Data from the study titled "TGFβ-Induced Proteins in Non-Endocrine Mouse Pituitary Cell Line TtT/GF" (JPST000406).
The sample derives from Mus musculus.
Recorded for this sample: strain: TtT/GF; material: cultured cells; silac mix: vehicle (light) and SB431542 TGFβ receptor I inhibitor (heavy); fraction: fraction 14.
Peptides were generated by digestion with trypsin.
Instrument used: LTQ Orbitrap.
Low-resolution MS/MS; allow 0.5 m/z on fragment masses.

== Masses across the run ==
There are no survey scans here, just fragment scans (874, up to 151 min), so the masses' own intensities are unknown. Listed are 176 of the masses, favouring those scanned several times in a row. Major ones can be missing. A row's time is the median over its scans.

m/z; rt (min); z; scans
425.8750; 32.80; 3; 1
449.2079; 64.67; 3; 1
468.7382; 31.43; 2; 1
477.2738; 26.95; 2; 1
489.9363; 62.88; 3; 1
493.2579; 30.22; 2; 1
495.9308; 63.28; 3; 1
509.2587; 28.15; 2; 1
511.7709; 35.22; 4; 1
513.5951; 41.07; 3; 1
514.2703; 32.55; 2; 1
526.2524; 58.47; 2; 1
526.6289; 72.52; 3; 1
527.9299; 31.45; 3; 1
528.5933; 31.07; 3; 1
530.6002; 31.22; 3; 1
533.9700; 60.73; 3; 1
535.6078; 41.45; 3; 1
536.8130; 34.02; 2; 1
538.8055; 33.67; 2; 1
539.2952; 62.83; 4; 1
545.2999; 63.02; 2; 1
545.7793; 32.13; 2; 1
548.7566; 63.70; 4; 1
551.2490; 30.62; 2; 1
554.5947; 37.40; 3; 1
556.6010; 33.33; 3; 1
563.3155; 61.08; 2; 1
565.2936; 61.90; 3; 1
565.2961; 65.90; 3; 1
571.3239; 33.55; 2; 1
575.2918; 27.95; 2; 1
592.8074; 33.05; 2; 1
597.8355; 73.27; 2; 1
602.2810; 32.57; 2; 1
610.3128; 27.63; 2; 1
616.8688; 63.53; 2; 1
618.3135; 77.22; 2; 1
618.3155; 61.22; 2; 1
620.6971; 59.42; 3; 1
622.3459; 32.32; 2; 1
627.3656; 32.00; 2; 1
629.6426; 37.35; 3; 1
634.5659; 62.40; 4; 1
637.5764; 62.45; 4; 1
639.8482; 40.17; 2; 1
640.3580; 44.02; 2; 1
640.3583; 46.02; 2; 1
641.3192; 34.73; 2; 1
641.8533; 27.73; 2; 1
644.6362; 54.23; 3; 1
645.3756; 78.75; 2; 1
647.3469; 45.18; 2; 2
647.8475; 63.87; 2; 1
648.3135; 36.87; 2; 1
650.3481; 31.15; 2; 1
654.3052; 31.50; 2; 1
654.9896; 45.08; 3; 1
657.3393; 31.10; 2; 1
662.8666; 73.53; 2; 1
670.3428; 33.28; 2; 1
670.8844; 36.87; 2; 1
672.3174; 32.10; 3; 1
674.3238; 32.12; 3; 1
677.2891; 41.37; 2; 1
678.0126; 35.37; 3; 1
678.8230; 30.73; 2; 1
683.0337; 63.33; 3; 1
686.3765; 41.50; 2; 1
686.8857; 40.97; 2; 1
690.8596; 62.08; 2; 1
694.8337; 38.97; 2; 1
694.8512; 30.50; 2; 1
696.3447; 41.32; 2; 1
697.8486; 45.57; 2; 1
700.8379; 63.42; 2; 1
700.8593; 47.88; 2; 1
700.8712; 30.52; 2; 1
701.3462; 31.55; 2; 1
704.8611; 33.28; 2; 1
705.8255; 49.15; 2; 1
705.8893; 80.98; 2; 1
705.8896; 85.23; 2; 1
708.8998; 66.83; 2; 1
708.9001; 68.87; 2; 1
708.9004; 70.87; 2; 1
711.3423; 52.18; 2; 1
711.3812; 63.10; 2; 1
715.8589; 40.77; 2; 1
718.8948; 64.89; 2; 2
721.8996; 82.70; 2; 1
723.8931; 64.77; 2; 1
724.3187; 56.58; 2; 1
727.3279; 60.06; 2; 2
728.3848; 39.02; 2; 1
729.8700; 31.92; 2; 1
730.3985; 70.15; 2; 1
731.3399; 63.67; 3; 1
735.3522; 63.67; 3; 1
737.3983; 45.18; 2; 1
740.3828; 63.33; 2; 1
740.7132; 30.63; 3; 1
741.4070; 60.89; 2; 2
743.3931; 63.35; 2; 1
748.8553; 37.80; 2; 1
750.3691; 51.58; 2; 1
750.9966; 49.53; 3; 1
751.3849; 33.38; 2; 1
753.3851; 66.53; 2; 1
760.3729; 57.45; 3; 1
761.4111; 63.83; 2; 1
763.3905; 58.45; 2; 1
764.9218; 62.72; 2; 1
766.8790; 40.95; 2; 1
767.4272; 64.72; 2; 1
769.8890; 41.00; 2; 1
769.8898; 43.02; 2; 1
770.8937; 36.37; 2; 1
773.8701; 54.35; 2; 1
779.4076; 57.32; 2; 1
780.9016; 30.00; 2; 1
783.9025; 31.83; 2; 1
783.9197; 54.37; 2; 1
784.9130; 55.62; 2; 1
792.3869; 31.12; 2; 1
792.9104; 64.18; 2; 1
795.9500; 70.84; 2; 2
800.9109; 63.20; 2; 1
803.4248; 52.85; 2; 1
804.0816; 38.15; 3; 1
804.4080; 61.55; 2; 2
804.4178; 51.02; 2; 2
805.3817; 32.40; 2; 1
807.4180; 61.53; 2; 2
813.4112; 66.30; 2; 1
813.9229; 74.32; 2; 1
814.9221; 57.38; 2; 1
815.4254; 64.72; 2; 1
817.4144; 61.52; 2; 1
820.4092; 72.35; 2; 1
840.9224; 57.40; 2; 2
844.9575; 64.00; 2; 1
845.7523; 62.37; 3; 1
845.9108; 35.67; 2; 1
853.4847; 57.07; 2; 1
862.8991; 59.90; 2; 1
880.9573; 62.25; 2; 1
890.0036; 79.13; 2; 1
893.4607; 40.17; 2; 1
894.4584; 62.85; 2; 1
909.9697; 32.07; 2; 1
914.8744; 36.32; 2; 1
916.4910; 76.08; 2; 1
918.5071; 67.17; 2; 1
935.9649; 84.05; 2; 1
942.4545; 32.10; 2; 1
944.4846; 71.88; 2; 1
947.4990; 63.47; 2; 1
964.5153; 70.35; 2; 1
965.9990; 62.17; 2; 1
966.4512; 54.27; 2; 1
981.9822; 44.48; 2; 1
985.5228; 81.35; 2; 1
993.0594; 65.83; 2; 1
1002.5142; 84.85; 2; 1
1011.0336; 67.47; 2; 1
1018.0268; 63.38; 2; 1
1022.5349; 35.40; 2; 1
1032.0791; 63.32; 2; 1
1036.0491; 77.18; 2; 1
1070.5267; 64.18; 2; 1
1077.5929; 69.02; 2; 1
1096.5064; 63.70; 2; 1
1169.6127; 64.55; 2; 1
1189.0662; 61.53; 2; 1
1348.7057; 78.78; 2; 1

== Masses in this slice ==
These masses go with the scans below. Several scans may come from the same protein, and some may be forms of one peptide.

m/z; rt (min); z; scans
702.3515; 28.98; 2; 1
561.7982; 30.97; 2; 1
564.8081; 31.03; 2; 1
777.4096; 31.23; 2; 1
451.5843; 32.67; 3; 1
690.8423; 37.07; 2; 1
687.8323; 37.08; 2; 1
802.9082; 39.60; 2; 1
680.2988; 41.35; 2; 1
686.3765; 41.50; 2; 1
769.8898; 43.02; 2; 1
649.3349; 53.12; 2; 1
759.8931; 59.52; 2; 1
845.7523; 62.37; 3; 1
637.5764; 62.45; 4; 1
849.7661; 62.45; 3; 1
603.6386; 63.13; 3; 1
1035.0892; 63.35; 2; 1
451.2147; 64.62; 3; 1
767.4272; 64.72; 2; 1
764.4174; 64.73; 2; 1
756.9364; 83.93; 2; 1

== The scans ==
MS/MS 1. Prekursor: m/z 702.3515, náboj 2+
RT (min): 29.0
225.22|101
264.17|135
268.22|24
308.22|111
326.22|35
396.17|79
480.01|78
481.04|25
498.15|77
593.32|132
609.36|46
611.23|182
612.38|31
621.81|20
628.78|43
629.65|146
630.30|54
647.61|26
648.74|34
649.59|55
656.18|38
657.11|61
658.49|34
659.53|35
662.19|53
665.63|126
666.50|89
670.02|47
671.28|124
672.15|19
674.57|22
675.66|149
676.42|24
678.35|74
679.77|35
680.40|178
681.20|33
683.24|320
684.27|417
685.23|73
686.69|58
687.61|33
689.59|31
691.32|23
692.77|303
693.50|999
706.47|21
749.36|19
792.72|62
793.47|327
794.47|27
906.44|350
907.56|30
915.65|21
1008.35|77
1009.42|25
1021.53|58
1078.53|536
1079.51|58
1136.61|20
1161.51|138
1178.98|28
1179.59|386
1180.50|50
Assigned peaks: 225.22 [b2]; 268.22 [y2]; 308.22 [b3-H2O]; 326.22 [b3]; 396.17 [y3]; 498.15 [b5]; 593.32 [b6-H2O]; 609.36 [y5]; 611.23 [b6]; 612.38 [b6 13C]; 680.40 [b7-H2O]; 693.50 [p-H2O++]; 706.47 [y6]; 793.47 [y7]; 794.47 [y7 13C]; 906.44 [y8]; 907.56 [y8 13C]; 1008.35 [b10]; 1009.42 [b10 13C]; 1021.53 [y9]; 1078.53 [y10]; 1079.51 [y10 13C]; 1136.61 [b11]; 1161.51 [y11-H2O]; 1179.59 [y11]; 1180.50 [y11 13C]
Hits:
1. SHTGDLSPNVQSR(+6.02) [99%]

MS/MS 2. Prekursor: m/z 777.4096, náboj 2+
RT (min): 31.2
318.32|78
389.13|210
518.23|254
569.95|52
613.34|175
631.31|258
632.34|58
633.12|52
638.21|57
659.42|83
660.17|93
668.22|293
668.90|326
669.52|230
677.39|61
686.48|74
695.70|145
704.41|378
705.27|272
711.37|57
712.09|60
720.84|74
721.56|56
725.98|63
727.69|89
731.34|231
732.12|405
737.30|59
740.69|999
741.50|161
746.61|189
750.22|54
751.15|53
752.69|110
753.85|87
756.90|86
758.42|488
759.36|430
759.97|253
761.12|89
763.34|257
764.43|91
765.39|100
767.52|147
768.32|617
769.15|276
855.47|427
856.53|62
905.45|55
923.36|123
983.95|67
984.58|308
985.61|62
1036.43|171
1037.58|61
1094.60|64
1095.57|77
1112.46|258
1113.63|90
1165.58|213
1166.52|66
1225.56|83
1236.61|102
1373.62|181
Assigned peaks: 318.32 [y2]; 389.13 [y3]; 518.23 [y4]; 613.34 [y5-H2O or y10++]; 631.31 [y5]; 632.34 [y5 13C]; 677.39 [y11++]; 720.84 [y12++]; 750.22 [y6-H2O]; 855.47 [y7]; 856.53 [y7 13C]; 905.45 [b8-H2O]; 923.36 [b8]; 984.58 [y8]; 985.61 [y8 13C]; 1036.43 [b9]; 1037.58 [b9 13C]; 1094.60 [y9-H2O]; 1095.57 [y9-NH3]; 1112.46 [y9]; 1113.63 [y9 13C]; 1165.58 [b10]; 1166.52 [b10 13C]; 1225.56 [y10]; 1236.61 [b11]; 1373.62 [b12]
Hits:
1. LSQLQESHLEAHR(+6.02) [99%]

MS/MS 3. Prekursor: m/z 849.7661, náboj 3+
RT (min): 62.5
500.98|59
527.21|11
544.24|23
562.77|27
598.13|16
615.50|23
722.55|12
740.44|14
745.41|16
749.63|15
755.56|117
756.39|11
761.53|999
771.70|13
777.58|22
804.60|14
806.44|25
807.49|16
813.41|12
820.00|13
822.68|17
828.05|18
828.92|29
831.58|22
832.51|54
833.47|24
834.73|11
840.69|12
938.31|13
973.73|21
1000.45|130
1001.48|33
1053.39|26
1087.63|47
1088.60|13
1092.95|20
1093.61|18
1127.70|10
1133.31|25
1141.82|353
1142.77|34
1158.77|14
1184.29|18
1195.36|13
Assigned peaks: 500.98 [y9++]; 615.50 [y12++]; 755.56 [y23-H2O+++]; 761.53 [y23+++]; 806.44 [y24+++]; 832.51 [y7]; 973.73 [y19++]; 1000.45 [y9]; 1001.48 [y9 13C]; 1087.63 [y10]; 1088.60 [y10 13C]; 1141.82 [y23++]
Hits:
1. MK(+6.02)PPAAC(+57.02)AGDVVDAASPASTVNHLR(+6.02) [99%]

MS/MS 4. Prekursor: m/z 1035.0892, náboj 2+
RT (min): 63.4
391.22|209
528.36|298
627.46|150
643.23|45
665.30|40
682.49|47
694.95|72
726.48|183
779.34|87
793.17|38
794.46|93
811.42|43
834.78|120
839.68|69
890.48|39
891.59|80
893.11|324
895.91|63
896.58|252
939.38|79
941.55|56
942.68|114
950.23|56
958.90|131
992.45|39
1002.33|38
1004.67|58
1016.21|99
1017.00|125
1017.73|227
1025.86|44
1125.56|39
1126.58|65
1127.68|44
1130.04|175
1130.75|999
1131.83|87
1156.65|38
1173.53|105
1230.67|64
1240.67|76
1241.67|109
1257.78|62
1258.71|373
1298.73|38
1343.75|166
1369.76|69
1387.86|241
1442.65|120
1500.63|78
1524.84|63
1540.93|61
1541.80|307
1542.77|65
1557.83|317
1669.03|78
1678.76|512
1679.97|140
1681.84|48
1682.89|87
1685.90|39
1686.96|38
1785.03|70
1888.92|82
Assigned peaks: 391.22 [y3]; 528.36 [y4]; 627.46 [y5]; 665.30 [b7-NH3]; 682.49 [b7]; 726.48 [y6]; 779.34 [y14++]; 794.46 [b8-NH3]; 811.42 [b8]; 839.68 [y7]; 893.11 [y16++]; 896.58 [y8]; 939.38 [b9]; 942.68 [y17++]; 1130.75 [y10]; 1131.83 [y10 13C]; 1156.65 [b11-NH3]; 1173.53 [b11]; 1230.67 [b12]; 1240.67 [y11-H2O]; 1241.67 [y11-NH3]; 1258.71 [y11]; 1343.75 [b13]; 1369.76 [y12-H2O]; 1387.86 [y12]; 1442.65 [b14]; 1524.84 [b15-NH3]; 1540.93 [y14-NH3]; 1541.80 [b15]; 1542.77 [b15 13C]; 1557.83 [y14]; 1669.03 [y15-NH3]; 1678.76 [b16]; 1685.90 [y15]; 1686.96 [y15 13C]; 1785.03 [y16]; 1888.92 [b18]
Hits:
1. NAVVQGLEQPHGLVVHPLR(+6.02) [99%]

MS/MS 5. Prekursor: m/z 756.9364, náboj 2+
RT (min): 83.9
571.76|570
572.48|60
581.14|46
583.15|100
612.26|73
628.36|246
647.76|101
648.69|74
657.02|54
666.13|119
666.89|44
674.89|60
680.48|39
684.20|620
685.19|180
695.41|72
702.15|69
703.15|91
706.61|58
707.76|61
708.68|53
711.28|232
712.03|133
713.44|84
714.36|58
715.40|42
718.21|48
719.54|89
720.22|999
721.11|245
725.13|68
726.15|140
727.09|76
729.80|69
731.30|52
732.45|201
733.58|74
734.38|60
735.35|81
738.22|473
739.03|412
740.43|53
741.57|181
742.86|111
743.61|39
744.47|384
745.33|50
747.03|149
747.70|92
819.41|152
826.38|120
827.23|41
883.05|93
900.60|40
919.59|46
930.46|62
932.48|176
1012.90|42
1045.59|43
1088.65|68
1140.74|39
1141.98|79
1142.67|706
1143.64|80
Assigned peaks: 571.76 [y9++]; 583.15 [y4]; 628.36 [y10++]; 713.44 [y12++]; 720.22 [y5]; 721.11 [y5 13C]; 819.41 [y6]; 930.46 [b9]; 932.48 [y7]; 1045.59 [y8]; 1142.67 [y9]; 1143.64 [y9 13C]
Hits:
1. SGILPILVHC(+57.02)LER(+6.02) [99%]

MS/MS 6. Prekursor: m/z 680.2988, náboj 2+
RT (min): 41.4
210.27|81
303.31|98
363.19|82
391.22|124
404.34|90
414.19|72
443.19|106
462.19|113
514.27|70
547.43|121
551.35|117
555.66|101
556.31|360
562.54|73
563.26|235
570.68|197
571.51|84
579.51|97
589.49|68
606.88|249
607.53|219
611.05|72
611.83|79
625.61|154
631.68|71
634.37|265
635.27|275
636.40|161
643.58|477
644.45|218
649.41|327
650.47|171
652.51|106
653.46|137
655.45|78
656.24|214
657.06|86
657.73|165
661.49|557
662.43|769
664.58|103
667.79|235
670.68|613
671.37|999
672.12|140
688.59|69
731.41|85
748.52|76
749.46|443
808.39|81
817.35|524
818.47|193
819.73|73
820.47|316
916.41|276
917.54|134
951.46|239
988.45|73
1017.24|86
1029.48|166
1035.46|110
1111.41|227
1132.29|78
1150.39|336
Assigned peaks: 210.27 [y2]; 391.22 [b3-H2O]; 462.19 [y4]; 556.31 [y9++]; 563.26 [y5]; 606.88 [y10++]; 611.05 [b5]; 671.37 [p-H2O++]; 731.41 [y6-H2O]; 749.46 [y6]; 820.47 [y7]; 951.46 [y8]; 1035.46 [b8]; 1111.41 [y9]; 1132.29 [b9-H2O]; 1150.39 [b9]
Hits:
1. FTC(+57.02)MAWTHDGK(+6.02) [99%]

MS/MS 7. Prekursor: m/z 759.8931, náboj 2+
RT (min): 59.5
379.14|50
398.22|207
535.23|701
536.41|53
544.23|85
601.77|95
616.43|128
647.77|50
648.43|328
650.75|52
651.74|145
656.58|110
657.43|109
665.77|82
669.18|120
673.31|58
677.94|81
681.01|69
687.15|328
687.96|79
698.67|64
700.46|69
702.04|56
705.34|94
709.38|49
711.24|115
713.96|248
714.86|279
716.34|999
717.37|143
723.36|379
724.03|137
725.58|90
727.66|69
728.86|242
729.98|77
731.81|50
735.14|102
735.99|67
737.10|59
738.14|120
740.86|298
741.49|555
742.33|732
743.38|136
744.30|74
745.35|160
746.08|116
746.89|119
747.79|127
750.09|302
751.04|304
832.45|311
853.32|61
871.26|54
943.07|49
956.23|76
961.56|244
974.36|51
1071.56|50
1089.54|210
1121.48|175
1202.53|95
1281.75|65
Assigned peaks: 398.22 [y3]; 535.23 [y4]; 536.41 [y4 13C]; 601.77 [y10++]; 648.43 [y5]; 665.77 [y11++]; 669.18 [b6-H2O]; 687.15 [b6]; 687.96 [b6 13C]; 709.38 [y12++]; 751.04 [p-H2O++]; 832.45 [y7]; 853.32 [b8-H2O]; 871.26 [b8]; 961.56 [y8]; 1071.56 [y9-H2O]; 1089.54 [y9]; 1121.48 [b10]; 1202.53 [y10]; 1281.75 [b11]
Hits:
1. TSQLQEALLHC(+57.02)GR(+6.02) [99%]

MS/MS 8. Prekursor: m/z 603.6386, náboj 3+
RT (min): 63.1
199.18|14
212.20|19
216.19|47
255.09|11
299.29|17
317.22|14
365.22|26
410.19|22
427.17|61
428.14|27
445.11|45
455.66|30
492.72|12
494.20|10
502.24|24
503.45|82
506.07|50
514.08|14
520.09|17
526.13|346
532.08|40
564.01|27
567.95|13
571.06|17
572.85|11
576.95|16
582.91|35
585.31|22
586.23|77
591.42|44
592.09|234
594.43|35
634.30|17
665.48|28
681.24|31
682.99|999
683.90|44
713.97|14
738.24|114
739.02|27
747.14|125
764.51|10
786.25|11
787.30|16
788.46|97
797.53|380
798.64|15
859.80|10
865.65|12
Assigned peaks: 216.19 [b2]; 365.22 [y3]; 427.17 [b4-H2O]; 445.11 [b4]; 502.24 [y4]; 503.45 [y8++]; 526.13 [y13-H2O+++]; 532.08 [y13+++]; 665.48 [y5]; 682.99 [y11++]; 738.24 [y12-H2O++ or y12-NH3++]; 747.14 [y12++]; 788.46 [y13-H2O++]; 797.53 [y13++]
Hits:
1. TNTQPFDLQVYHPSR(+6.02) [99%]

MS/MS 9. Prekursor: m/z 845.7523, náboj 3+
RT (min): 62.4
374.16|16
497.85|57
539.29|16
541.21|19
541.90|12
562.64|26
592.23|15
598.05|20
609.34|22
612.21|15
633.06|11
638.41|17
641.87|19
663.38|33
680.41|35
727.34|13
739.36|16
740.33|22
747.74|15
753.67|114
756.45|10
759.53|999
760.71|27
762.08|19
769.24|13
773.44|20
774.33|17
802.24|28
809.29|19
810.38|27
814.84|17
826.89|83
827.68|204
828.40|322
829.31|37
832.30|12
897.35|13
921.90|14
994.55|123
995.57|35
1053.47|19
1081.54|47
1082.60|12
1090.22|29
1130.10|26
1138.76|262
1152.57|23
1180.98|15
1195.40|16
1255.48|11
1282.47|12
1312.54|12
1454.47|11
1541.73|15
Assigned peaks: 497.85 [y9++]; 753.67 [y23-H2O+++ or y23-NH3+++]; 759.53 [y23+++]; 802.24 [y24+++]; 810.38 [b8-NH3]; 826.89 [y16++]; 994.55 [y9]; 995.57 [y9 13C]; 1090.22 [y22++]; 1138.76 [y23++]; 1152.57 [y11]; 1541.73 [b16]
Hits:
1. MKPPAAC(+57.02)AGDVVDAASPASTVNHLR [99%]

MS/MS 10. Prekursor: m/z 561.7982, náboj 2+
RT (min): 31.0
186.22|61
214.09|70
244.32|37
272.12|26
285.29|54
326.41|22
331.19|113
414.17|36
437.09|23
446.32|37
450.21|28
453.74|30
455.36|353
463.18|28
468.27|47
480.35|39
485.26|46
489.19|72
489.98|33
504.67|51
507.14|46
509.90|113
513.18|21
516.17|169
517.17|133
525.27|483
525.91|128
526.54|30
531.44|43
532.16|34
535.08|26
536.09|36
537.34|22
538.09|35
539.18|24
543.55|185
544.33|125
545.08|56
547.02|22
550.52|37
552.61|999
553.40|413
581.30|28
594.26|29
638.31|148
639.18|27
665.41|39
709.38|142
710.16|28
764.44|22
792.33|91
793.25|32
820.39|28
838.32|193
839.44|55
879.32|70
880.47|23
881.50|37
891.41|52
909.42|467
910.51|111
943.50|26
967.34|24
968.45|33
Assigned peaks: 214.09 [b2]; 331.19 [y3]; 414.17 [b4]; 450.21 [y4-H2O]; 455.36 [y9++]; 485.26 [b5]; 507.14 [y5-H2O]; 525.27 [y5]; 552.61 [p-H2O++]; 581.30 [b6-NH3]; 638.31 [y6]; 639.18 [y6 13C]; 709.38 [y7]; 792.33 [b8]; 793.25 [b8 13C]; 820.39 [y8-H2O]; 838.32 [y8]; 839.44 [y8 13C]; 879.32 [b9]; 880.47 [b9 13C]; 891.41 [y9-H2O]; 909.42 [y9]; 910.51 [y9 13C]
Hits:
1. NVAEALGHSPK [99%]

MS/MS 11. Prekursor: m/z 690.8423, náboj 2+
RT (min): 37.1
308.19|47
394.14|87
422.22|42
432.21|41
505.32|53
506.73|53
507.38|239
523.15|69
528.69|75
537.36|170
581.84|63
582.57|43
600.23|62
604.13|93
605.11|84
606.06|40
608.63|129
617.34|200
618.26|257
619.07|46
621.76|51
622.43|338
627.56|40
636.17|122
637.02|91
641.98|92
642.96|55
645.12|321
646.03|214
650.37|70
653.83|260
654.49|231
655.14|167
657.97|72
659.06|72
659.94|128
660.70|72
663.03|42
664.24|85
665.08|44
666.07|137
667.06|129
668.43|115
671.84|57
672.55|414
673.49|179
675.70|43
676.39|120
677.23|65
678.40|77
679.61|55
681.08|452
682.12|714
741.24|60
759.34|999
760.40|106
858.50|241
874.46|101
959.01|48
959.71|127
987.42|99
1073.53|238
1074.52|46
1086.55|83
Assigned peaks: 308.19 [b2]; 394.14 [a3 or y3]; 422.22 [b3]; 505.32 [b4-H2O]; 507.38 [y4]; 523.15 [b4]; 537.36 [y9++]; 617.34 [y10++]; 622.43 [y5]; 682.12 [p-H2O++]; 759.34 [y6 or b6]; 858.50 [y7]; 874.46 [b7]; 959.71 [y8]; 987.42 [b8]; 1073.53 [y9]; 1074.52 [y9 13C]; 1086.55 [b9]
Hits:
1. FC(+57.02)NTVHDIVNR(+6.02) [99%]

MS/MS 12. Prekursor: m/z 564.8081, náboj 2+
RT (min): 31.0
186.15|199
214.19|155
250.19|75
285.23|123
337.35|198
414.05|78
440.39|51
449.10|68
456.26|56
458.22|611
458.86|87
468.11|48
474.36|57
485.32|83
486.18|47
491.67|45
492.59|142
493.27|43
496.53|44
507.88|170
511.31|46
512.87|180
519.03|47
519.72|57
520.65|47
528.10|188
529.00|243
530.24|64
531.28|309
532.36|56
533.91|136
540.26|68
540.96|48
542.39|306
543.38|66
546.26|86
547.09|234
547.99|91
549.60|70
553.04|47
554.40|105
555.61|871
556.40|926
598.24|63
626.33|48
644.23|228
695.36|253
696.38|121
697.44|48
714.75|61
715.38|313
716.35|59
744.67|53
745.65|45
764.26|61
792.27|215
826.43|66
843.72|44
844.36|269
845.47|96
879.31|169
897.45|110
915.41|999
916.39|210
Relative to scan 10, this peptide measures about 6.02 Da heavier. Shared peaks include that scan's b2, b4, b5, b8 and b9. Shifted by that mass: scan 10's y3 to 337.35, y5 to 531.28, y6 to 644.23, y7 to 715.38, y8 to 844.36.
Assigned peaks: 186.15 [a2]; 214.19 [b2]; 250.19 [y2]; 285.23 [b3]; 337.35 [y3]; 414.05 [b4]; 456.26 [y4-H2O]; 458.22 [y9++]; 468.11 [b5-NH3]; 474.36 [y4]; 485.32 [b5]; 507.88 [y10++]; 531.28 [y5]; 532.36 [y5 13C]; 555.61 [p-H2O++]; 598.24 [b6]; 626.33 [y6-H2O]; 644.23 [y6]; 715.38 [y7]; 716.35 [y7 13C]; 792.27 [b8]; 826.43 [y8-H2O]; 844.36 [y8]; 845.47 [y8 13C]; 879.31 [b9]; 897.45 [y9-H2O]; 915.41 [y9]; 916.39 [y9 13C]
Hits:
1. NVAEALGHSPK(+6.02) [99%]

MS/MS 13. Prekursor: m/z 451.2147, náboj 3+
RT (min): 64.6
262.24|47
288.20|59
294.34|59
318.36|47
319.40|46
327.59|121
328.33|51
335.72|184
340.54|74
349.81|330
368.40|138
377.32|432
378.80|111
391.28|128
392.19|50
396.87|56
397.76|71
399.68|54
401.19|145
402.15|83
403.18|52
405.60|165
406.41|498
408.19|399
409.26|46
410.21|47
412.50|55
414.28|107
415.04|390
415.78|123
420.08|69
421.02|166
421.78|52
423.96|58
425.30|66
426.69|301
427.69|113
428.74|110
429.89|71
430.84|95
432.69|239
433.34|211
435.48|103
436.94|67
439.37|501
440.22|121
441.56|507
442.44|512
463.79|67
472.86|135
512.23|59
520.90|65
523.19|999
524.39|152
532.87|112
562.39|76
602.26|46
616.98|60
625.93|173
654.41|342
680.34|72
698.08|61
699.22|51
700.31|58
Assigned peaks: 288.20 [b2]; 327.59 [y5++]; 349.81 [b5++]; 408.19 [y3]; 409.26 [y3 13C]; 415.04 [b6++]; 421.02 [y6++]; 472.86 [b7++]; 512.23 [b4]; 523.19 [y4]; 532.87 [y8++]; 625.93 [y9++]; 654.41 [y5]
Hits:
1. TWHSWMDNIR(+6.02) [99%]

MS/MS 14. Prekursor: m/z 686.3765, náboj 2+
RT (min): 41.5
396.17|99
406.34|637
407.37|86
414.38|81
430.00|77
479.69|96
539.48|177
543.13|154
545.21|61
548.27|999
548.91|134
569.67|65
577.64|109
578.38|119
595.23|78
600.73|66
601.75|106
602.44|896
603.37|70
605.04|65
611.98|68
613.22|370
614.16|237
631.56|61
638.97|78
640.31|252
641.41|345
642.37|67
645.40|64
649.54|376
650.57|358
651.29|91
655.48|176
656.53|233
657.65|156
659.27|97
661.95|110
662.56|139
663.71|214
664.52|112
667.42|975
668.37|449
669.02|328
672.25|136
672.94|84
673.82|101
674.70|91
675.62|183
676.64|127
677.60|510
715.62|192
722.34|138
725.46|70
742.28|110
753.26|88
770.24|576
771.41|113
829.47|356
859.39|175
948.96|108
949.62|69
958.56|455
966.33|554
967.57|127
Assigned peaks: 396.17 [b3-H2O]; 406.34 [y3]; 407.37 [y3 13C]; 414.38 [b3]; 543.13 [b4]; 548.27 [y9++]; 602.44 [y5]; 603.37 [y5 13C]; 605.04 [y10++]; 640.31 [b5-NH3]; 677.60 [p-H2O++]; 715.62 [y6]; 770.24 [b6]; 771.41 [b6 13C]; 829.47 [y7]; 949.62 [b8-NH3]; 958.56 [y8]
Hits:
1. YLHENLPVPQR(+6.02) [99%]

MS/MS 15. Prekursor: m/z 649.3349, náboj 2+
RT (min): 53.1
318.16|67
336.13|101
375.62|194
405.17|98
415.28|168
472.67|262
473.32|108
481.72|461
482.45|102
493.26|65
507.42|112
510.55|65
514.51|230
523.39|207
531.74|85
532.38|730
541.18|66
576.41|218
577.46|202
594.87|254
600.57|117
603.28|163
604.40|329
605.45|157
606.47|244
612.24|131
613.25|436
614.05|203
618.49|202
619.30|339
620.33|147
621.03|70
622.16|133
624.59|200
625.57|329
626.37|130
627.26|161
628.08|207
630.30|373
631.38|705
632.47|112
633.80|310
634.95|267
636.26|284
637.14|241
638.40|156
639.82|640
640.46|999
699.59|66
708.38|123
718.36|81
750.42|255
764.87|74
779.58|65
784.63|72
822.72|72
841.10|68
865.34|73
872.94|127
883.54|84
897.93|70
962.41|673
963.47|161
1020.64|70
Assigned peaks: 318.16 [b3-H2O]; 336.13 [b3]; 405.17 [a4]; 415.28 [y3]; 481.72 [y8++]; 532.38 [y9++]; 613.25 [y5]; 640.46 [p-H2O++]; 750.42 [y6]; 883.54 [b8]; 962.41 [y8]; 963.47 [y8 13C]
Hits:
1. SFTPDHVVYAR(+6.02) [99%]

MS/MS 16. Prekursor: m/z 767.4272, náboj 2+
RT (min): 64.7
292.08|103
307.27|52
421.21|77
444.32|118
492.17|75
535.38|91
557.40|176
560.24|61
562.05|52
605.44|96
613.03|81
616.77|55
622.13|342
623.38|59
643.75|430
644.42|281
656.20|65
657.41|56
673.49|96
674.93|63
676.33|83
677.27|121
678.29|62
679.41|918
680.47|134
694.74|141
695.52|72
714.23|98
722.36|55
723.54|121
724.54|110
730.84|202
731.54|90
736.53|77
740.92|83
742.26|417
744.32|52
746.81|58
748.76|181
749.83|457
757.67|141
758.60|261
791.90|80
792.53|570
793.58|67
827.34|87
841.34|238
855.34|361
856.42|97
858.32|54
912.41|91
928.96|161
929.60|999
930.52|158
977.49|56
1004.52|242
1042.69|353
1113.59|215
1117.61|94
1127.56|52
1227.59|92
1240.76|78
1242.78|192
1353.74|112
Assigned peaks: 292.08 [b2]; 421.21 [b3]; 492.17 [b4]; 535.38 [y4]; 557.40 [y10++]; 605.44 [b5 or y5-NH3]; 622.13 [y11++ or y5]; 679.41 [y6]; 680.47 [y6 13C]; 742.26 [b6]; 758.60 [p-H2O++]; 792.53 [y7]; 793.58 [y7 13C]; 855.34 [b7]; 856.42 [b7 13C]; 912.41 [b8]; 929.60 [y8]; 930.52 [y8 13C]; 1042.69 [y9]; 1113.59 [y10]; 1127.56 [b10]; 1240.76 [b11]; 1242.78 [y11]; 1353.74 [b12]
Hits:
1. YQEALHLGSQLLR(+6.02) [99%]

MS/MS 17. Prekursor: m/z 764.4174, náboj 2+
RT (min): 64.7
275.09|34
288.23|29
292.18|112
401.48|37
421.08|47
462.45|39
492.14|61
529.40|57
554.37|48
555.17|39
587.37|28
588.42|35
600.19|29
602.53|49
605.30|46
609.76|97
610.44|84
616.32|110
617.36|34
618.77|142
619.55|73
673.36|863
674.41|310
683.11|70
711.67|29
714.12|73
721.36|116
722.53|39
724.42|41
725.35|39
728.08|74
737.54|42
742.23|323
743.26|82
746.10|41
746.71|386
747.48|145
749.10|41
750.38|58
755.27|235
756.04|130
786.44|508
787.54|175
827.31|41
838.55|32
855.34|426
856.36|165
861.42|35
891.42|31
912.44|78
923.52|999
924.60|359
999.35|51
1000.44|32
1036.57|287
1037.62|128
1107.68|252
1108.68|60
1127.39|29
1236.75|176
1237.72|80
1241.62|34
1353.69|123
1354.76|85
Relative to scan 16, this peptide measures about 6.02 Da lighter. Recurring here: scan 16's b2, b3, b4, b6, b7, b8, b10 and b12. Moved by the same mass: that scan's y4 to 529.40, y6 to 673.36, y7 to 786.44, y8 to 923.52, y9 to 1036.57.
Assigned peaks: 275.09 [b2-NH3]; 288.23 [y2]; 292.18 [b2]; 421.08 [b3]; 462.45 [y8++]; 492.14 [b4]; 529.40 [y4]; 554.37 [y10++]; 587.37 [b5-H2O]; 605.30 [b5]; 616.32 [y5]; 617.36 [y5 13C]; 618.77 [y11++]; 673.36 [y6]; 674.41 [y6 13C]; 724.42 [b6-H2O]; 742.23 [b6]; 743.26 [b6 13C]; 755.27 [p-H2O++]; 786.44 [y7]; 787.54 [y7 13C]; 855.34 [b7]; 856.36 [b7 13C]; 912.44 [b8]; 923.52 [y8]; 924.60 [y8 13C]; 999.35 [b9]; 1000.44 [b9 13C]; 1036.57 [y9]; 1037.62 [y9 13C]; 1107.68 [y10]; 1108.68 [y10 13C]; 1127.39 [b10]; 1236.75 [y11]; 1237.72 [y11 13C]; 1353.69 [b12]; 1354.76 [b12 13C]
Hits:
1. YQEALHLGSQLLR [99%]

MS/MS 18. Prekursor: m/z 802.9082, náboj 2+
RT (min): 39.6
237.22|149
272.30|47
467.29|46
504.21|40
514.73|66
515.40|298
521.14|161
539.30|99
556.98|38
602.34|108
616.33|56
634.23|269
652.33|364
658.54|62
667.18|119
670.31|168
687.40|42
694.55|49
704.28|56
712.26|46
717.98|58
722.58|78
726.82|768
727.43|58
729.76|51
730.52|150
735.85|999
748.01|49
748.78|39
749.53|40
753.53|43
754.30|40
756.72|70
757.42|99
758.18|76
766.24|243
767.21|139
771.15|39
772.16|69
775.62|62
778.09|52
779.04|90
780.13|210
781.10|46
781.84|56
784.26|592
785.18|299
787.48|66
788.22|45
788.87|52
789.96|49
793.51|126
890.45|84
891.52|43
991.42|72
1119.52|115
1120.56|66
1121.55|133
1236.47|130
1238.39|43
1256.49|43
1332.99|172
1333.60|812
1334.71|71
Assigned peaks: 272.30 [b2]; 467.29 [b4-NH3]; 667.18 [y12++]; 726.82 [b13++ or y13-H2O++]; 735.85 [y13++]; 757.42 [b7]; 1121.55 [y10]; 1236.47 [y11]; 1333.60 [y12]; 1334.71 [y12 13C]
Hits:
1. K(+6.02)HPDSSVNFAEFSK(+6.02) [99%]

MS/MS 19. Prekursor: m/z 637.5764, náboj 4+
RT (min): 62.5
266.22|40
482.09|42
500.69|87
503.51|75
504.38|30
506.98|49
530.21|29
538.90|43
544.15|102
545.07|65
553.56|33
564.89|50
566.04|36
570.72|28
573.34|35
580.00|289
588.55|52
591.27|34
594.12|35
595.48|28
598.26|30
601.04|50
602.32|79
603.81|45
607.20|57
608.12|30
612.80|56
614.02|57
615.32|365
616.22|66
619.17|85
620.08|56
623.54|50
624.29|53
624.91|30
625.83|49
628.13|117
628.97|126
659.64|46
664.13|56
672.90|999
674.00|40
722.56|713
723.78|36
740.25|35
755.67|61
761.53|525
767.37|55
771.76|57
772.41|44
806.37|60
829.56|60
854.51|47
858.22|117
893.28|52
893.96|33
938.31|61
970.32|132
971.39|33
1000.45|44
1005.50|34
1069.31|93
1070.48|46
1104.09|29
Same neutral mass as scan 3, at another charge and at about the same time. The peaks in common include that scan's y9++, y12++ and y23+++.
Assigned peaks: 500.69 [y9++]; 544.15 [y10++ or b11-H2O++]; 580.00 [y11++]; 615.32 [y12++]; 672.90 [y13++]; 722.56 [y14++]; 761.53 [y23+++]; 829.56 [y16++]; 858.22 [y17++ or b18++]; 1005.50 [b10]
Hits:
1. MK(+6.02)PPAAC(+57.02)AGDVVDAASPASTVNHLR(+6.02) [99%]

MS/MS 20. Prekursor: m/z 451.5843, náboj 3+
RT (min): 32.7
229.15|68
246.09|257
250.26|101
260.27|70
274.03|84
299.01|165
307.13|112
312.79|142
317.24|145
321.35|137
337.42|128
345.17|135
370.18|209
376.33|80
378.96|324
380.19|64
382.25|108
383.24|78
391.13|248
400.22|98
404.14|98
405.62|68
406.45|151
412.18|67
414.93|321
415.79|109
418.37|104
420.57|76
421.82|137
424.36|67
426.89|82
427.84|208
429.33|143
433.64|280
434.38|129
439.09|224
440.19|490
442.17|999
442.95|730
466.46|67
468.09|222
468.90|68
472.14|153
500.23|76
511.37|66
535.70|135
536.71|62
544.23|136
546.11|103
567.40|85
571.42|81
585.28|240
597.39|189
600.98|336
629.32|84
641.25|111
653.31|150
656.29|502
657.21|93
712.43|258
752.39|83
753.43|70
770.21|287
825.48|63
Assigned peaks: 321.35 [b5++]; 337.42 [y3]; 378.96 [b6++]; 382.25 [b3-H2O]; 400.22 [b3]; 466.46 [y4]; 511.37 [b4-NH3]; 544.23 [b9++]; 546.11 [y9++]; 597.39 [y5]; 600.98 [b10++]; 641.25 [b5]; 712.43 [y6]; 825.48 [y7]
Hits:
1. K(+6.02)QHQLDMEALK(+6.02) [99%]

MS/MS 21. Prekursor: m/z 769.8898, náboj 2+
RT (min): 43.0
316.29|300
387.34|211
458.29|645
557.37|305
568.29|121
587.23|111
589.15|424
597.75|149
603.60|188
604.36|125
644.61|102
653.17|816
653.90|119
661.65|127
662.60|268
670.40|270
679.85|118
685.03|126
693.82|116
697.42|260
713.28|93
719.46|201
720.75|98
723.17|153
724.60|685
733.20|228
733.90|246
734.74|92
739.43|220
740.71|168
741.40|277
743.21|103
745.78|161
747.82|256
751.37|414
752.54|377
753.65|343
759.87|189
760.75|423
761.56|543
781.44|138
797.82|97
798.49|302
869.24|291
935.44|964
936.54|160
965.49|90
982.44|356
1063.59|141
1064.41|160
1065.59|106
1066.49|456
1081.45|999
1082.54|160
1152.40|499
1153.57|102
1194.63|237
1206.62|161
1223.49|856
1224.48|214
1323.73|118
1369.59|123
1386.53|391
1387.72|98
Assigned peaks: 316.29 [y2]; 387.34 [y3]; 458.29 [y4]; 557.37 [y5]; 587.23 [b5-NH3]; 597.75 [y10++]; 662.60 [y11++]; 670.40 [y6]; 719.46 [y12++]; 723.17 [b6-H2O]; 741.40 [b6]; 760.75 [p-H2O++]; 781.44 [y7-NH3]; 798.49 [y7]; 869.24 [b7]; 935.44 [y8]; 936.54 [y8 13C]; 965.49 [b8-NH3]; 982.44 [b8]; 1063.59 [b9-H2O]; 1064.41 [b9-NH3]; 1065.59 [b9-NH3 13C]; 1066.49 [y9]; 1081.45 [b9]; 1082.54 [b9 13C]; 1152.40 [b10]; 1153.57 [b10 13C]; 1194.63 [y10]; 1206.62 [b11-NH3]; 1223.49 [b11]; 1224.48 [b11 13C]; 1323.73 [y11]; 1369.59 [b12-NH3]; 1386.53 [b12]; 1387.72 [b12 13C]
Hits:
1. TNEQMHQLVAAYK(+6.02) [99%]

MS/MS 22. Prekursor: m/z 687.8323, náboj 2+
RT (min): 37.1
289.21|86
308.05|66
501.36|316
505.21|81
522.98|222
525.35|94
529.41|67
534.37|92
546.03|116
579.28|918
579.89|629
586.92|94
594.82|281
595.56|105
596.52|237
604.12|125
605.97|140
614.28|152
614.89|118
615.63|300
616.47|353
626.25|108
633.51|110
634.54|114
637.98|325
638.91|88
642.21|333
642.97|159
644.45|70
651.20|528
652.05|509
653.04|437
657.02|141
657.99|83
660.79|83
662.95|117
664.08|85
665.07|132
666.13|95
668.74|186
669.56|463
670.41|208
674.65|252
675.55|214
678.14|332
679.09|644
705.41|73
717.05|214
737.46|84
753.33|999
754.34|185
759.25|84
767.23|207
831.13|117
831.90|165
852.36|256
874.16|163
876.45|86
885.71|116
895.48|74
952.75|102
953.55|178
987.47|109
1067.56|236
Compared with scan 11, the neutral mass is about 6.02 Da lighter. Recurring here: that scan's b2, b4, b7 and b8. Moved by the same mass: that scan's y4 to 501.36, y5 to 616.47, y7 to 852.36, y8 to 953.55, y9 to 1067.56.
Assigned peaks: 289.21 [y2]; 308.05 [b2]; 501.36 [y4]; 505.21 [b4-H2O]; 522.98 [b4]; 534.37 [y9++]; 614.28 [y10++]; 616.47 [y5]; 679.09 [p-H2O++]; 753.33 [y6]; 754.34 [y6 13C]; 759.25 [b6]; 852.36 [y7]; 874.16 [b7]; 953.55 [y8]; 987.47 [b8]; 1067.56 [y9]
Hits:
1. FC(+57.02)NTVHDIVNR [99%]

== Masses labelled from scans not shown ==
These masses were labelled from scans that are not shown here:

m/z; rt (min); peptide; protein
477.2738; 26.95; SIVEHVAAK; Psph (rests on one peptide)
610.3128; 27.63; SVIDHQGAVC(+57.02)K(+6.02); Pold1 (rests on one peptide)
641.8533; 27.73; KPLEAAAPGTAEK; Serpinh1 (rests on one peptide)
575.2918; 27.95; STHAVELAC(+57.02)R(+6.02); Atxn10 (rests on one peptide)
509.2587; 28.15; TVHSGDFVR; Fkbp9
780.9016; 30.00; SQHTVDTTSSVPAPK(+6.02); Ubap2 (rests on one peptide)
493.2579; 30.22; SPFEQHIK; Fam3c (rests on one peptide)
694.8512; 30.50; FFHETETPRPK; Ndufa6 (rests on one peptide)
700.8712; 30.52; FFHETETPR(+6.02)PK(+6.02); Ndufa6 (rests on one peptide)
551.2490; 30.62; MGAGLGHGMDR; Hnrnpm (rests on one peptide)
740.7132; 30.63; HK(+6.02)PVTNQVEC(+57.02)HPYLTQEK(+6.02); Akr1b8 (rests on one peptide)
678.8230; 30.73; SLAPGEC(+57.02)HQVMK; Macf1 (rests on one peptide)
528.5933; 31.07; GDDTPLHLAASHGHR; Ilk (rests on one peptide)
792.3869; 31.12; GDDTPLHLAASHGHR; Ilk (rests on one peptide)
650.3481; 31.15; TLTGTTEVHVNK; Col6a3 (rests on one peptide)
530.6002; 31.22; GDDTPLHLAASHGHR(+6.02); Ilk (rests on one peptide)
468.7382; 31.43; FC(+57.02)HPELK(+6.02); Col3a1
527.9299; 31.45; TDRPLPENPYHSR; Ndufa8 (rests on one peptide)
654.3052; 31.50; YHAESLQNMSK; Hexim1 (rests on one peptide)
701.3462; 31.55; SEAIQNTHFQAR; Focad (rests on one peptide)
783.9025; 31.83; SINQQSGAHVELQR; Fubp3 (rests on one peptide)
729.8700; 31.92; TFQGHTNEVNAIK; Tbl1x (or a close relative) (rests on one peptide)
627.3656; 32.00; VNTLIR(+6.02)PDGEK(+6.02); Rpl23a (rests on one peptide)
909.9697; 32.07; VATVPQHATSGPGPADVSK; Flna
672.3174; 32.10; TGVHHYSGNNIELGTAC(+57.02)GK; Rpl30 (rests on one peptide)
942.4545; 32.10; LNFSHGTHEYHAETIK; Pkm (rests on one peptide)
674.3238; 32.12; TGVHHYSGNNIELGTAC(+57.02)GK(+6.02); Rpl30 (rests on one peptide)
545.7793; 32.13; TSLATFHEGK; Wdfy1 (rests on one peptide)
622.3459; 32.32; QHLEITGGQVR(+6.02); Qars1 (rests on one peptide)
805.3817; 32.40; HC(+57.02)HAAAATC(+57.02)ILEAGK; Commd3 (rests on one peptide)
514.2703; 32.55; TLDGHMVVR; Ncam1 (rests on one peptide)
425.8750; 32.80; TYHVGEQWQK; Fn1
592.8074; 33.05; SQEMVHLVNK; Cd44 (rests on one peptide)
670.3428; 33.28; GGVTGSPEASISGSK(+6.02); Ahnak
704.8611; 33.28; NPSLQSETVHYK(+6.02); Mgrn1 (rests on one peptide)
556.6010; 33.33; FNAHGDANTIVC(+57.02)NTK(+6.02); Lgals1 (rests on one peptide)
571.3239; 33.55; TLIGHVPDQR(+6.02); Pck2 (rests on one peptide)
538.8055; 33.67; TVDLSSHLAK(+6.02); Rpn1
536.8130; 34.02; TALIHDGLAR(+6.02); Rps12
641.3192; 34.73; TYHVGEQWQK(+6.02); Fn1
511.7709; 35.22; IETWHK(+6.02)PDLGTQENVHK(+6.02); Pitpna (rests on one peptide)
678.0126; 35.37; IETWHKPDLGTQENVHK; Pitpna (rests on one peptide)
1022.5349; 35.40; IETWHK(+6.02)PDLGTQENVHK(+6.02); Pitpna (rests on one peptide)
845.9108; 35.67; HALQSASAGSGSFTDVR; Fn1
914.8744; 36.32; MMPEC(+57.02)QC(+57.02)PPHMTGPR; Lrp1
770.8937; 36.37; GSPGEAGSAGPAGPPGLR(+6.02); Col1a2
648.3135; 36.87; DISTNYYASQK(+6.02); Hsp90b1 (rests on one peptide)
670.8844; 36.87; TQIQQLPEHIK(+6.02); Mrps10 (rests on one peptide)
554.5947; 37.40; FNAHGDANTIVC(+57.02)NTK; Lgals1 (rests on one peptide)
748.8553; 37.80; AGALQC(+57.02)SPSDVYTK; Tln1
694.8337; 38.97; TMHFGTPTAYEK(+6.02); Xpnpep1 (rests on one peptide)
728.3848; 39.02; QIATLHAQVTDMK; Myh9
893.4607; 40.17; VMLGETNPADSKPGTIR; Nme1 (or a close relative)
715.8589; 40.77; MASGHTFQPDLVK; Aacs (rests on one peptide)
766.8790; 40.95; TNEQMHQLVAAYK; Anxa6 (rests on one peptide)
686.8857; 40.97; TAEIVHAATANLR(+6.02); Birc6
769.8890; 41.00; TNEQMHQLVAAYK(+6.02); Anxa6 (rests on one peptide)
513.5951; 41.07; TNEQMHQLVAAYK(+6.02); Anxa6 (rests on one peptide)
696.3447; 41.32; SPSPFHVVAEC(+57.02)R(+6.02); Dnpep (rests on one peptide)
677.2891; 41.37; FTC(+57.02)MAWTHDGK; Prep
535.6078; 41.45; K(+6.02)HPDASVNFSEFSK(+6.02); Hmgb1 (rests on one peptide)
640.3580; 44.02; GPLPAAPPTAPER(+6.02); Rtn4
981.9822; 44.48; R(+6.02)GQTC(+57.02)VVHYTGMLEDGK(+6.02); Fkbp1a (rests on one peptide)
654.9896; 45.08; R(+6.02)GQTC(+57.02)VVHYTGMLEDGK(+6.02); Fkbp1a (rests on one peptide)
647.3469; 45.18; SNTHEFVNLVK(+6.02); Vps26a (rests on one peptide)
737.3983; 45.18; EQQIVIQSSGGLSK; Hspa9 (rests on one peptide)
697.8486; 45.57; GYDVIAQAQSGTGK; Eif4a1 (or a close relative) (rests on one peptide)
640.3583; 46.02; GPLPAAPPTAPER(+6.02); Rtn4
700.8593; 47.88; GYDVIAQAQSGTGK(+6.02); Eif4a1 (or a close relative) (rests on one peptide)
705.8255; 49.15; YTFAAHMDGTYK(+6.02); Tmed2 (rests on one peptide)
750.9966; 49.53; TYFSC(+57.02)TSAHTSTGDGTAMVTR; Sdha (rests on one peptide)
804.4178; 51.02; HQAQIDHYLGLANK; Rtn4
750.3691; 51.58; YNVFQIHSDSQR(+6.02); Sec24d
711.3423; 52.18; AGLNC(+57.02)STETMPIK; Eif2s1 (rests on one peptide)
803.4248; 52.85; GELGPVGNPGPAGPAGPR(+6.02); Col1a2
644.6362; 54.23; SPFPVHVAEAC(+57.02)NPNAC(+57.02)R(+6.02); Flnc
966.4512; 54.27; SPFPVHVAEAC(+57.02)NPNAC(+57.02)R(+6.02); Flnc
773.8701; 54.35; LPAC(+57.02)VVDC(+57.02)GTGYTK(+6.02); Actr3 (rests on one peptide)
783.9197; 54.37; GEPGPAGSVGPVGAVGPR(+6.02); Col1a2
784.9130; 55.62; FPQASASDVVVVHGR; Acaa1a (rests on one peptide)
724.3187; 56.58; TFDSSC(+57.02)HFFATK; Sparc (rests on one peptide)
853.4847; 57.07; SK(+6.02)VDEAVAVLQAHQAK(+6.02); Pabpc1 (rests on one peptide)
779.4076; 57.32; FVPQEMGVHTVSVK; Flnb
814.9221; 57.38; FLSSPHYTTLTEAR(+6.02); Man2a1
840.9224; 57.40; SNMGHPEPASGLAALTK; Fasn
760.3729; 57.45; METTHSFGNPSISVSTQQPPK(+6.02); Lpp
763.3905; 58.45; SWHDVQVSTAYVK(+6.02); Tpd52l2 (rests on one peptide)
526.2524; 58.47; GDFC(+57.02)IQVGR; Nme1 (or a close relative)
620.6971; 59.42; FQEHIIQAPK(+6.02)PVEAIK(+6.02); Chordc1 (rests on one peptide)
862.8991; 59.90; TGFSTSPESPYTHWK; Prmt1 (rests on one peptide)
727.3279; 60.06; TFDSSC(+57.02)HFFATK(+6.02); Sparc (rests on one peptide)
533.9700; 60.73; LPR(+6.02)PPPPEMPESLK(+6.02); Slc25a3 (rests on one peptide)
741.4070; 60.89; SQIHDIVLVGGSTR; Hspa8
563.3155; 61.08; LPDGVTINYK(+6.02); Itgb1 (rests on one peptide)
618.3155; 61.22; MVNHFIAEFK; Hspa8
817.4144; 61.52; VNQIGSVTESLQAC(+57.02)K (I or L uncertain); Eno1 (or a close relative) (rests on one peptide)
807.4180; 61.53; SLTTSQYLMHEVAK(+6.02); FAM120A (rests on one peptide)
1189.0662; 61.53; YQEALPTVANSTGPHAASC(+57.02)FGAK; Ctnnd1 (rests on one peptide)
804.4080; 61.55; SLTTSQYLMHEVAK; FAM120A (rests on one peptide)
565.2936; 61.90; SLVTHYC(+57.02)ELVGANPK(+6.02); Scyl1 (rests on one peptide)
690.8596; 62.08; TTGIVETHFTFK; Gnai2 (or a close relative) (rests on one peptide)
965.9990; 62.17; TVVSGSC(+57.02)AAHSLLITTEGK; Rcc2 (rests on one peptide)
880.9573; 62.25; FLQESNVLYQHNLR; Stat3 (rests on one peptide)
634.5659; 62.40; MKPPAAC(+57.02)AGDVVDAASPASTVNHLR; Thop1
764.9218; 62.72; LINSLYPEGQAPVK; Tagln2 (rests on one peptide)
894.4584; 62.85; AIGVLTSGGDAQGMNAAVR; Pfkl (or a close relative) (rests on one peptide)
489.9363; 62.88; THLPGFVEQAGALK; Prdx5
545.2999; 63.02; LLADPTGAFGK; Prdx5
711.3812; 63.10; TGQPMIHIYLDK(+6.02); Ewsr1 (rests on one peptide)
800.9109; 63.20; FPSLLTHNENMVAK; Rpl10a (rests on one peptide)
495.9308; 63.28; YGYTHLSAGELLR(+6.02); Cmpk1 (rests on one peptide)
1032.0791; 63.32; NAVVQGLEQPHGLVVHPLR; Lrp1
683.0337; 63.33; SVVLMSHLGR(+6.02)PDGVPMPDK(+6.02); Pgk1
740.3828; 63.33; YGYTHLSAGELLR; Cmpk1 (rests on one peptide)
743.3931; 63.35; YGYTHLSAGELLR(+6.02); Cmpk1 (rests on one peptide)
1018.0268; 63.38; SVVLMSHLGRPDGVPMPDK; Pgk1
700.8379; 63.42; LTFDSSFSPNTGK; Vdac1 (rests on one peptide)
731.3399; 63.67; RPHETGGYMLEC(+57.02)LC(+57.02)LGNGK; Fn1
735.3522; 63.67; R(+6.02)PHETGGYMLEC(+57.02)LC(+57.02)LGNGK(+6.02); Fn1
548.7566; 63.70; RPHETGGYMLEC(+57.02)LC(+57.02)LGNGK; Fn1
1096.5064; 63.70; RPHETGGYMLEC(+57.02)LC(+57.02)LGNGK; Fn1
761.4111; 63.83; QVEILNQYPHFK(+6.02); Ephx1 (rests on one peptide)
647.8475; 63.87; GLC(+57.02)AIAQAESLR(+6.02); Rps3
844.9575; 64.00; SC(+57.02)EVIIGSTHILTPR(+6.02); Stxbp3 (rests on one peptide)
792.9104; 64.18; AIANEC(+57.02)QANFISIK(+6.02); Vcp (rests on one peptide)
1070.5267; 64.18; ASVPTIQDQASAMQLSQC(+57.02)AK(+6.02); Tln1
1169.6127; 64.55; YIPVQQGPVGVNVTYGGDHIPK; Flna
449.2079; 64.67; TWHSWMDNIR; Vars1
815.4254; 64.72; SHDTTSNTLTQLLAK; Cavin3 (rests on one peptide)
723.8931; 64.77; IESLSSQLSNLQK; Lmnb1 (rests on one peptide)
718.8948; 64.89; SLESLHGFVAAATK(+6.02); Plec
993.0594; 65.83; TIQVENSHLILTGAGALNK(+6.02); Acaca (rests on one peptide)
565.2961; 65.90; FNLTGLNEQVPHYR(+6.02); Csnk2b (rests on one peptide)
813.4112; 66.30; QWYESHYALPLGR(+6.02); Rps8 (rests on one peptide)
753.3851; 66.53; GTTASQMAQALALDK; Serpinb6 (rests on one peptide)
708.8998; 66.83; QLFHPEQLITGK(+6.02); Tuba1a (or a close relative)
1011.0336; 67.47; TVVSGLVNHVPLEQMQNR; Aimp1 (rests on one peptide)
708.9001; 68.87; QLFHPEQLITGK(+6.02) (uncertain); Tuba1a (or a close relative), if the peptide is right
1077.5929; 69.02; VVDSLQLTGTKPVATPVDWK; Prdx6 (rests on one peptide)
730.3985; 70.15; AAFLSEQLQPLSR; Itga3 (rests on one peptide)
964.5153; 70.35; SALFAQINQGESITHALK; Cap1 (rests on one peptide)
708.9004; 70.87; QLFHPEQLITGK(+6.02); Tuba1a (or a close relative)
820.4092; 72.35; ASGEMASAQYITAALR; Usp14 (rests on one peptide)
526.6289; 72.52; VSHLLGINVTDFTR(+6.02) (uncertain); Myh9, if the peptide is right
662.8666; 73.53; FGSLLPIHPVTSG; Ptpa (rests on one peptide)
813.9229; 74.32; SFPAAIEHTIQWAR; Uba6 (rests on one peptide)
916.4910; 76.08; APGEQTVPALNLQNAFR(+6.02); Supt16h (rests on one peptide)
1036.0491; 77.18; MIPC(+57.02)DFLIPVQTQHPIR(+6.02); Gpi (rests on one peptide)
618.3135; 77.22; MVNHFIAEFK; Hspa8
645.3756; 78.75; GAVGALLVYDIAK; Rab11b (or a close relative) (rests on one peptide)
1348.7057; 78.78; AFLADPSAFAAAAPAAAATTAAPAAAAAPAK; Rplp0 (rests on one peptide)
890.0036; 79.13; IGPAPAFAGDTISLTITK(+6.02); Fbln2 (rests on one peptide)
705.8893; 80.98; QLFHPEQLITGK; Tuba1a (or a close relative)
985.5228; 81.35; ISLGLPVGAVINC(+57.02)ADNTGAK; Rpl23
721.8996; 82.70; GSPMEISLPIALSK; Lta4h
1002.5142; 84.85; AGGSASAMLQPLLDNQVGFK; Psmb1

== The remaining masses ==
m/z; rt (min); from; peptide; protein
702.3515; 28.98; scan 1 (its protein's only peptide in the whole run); SHTGDLSPNVQSR(+6.02); Asap1 (rests on one peptide)
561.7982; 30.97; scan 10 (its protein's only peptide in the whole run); NVAEALGHSPK; Irf2bp1 (rests on one peptide)
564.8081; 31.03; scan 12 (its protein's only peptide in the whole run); NVAEALGHSPK(+6.02); Irf2bp1 (rests on one peptide)
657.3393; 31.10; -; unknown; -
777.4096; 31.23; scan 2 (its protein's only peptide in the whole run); LSQLQESHLEAHR(+6.02); Eps15l1 (rests on one peptide)
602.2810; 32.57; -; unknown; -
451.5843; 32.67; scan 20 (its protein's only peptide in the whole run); K(+6.02)QHQLDMEALK(+6.02); Triobp (rests on one peptide)
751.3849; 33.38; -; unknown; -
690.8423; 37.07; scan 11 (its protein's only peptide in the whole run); FC(+57.02)NTVHDIVNR(+6.02); Cpsf3 (rests on one peptide)
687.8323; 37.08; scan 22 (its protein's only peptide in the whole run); FC(+57.02)NTVHDIVNR; Cpsf3 (rests on one peptide)
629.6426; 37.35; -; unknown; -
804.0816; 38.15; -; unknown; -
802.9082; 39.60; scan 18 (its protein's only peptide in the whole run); K(+6.02)HPDSSVNFAEFSK(+6.02); Hmgb2 (rests on one peptide)
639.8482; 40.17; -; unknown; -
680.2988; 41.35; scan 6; FTC(+57.02)MAWTHDGK(+6.02); Prep
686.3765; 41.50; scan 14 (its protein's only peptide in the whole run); YLHENLPVPQR(+6.02); Aldh18a1 (rests on one peptide)
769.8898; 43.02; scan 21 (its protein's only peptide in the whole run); TNEQMHQLVAAYK(+6.02); Anxa6 (rests on one peptide)
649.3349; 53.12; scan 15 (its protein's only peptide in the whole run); SFTPDHVVYAR(+6.02); Cavin1 (rests on one peptide)
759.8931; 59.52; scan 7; TSQLQEALLHC(+57.02)GR(+6.02); Dst
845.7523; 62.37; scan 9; MKPPAAC(+57.02)AGDVVDAASPASTVNHLR; Thop1
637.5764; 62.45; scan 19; MK(+6.02)PPAAC(+57.02)AGDVVDAASPASTVNHLR(+6.02); Thop1
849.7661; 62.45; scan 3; MK(+6.02)PPAAC(+57.02)AGDVVDAASPASTVNHLR(+6.02); Thop1
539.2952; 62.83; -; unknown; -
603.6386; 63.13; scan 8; TNTQPFDLQVYHPSR(+6.02); Lrp1
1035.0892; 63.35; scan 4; NAVVQGLEQPHGLVVHPLR(+6.02); Lrp1
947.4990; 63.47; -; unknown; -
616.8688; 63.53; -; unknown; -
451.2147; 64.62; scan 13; TWHSWMDNIR(+6.02); Vars1
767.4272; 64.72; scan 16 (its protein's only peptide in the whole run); YQEALHLGSQLLR(+6.02); Psmd11 (rests on one peptide)
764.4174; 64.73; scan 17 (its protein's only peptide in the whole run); YQEALHLGSQLLR; Psmd11 (rests on one peptide)
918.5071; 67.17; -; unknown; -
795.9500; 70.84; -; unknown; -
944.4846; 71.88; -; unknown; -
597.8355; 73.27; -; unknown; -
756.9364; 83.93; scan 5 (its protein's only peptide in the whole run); SGILPILVHC(+57.02)LER(+6.02); Kpna4 (rests on one peptide)
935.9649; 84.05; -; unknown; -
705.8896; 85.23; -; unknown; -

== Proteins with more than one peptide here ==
- Scans 4 and 8: 2 peptides of Prolow-density lipoprotein receptor-related protein 1 (Lrp1, Q91ZX7). These scans cover residues 1519-1533 and 1696-1714 of its 4545 residues.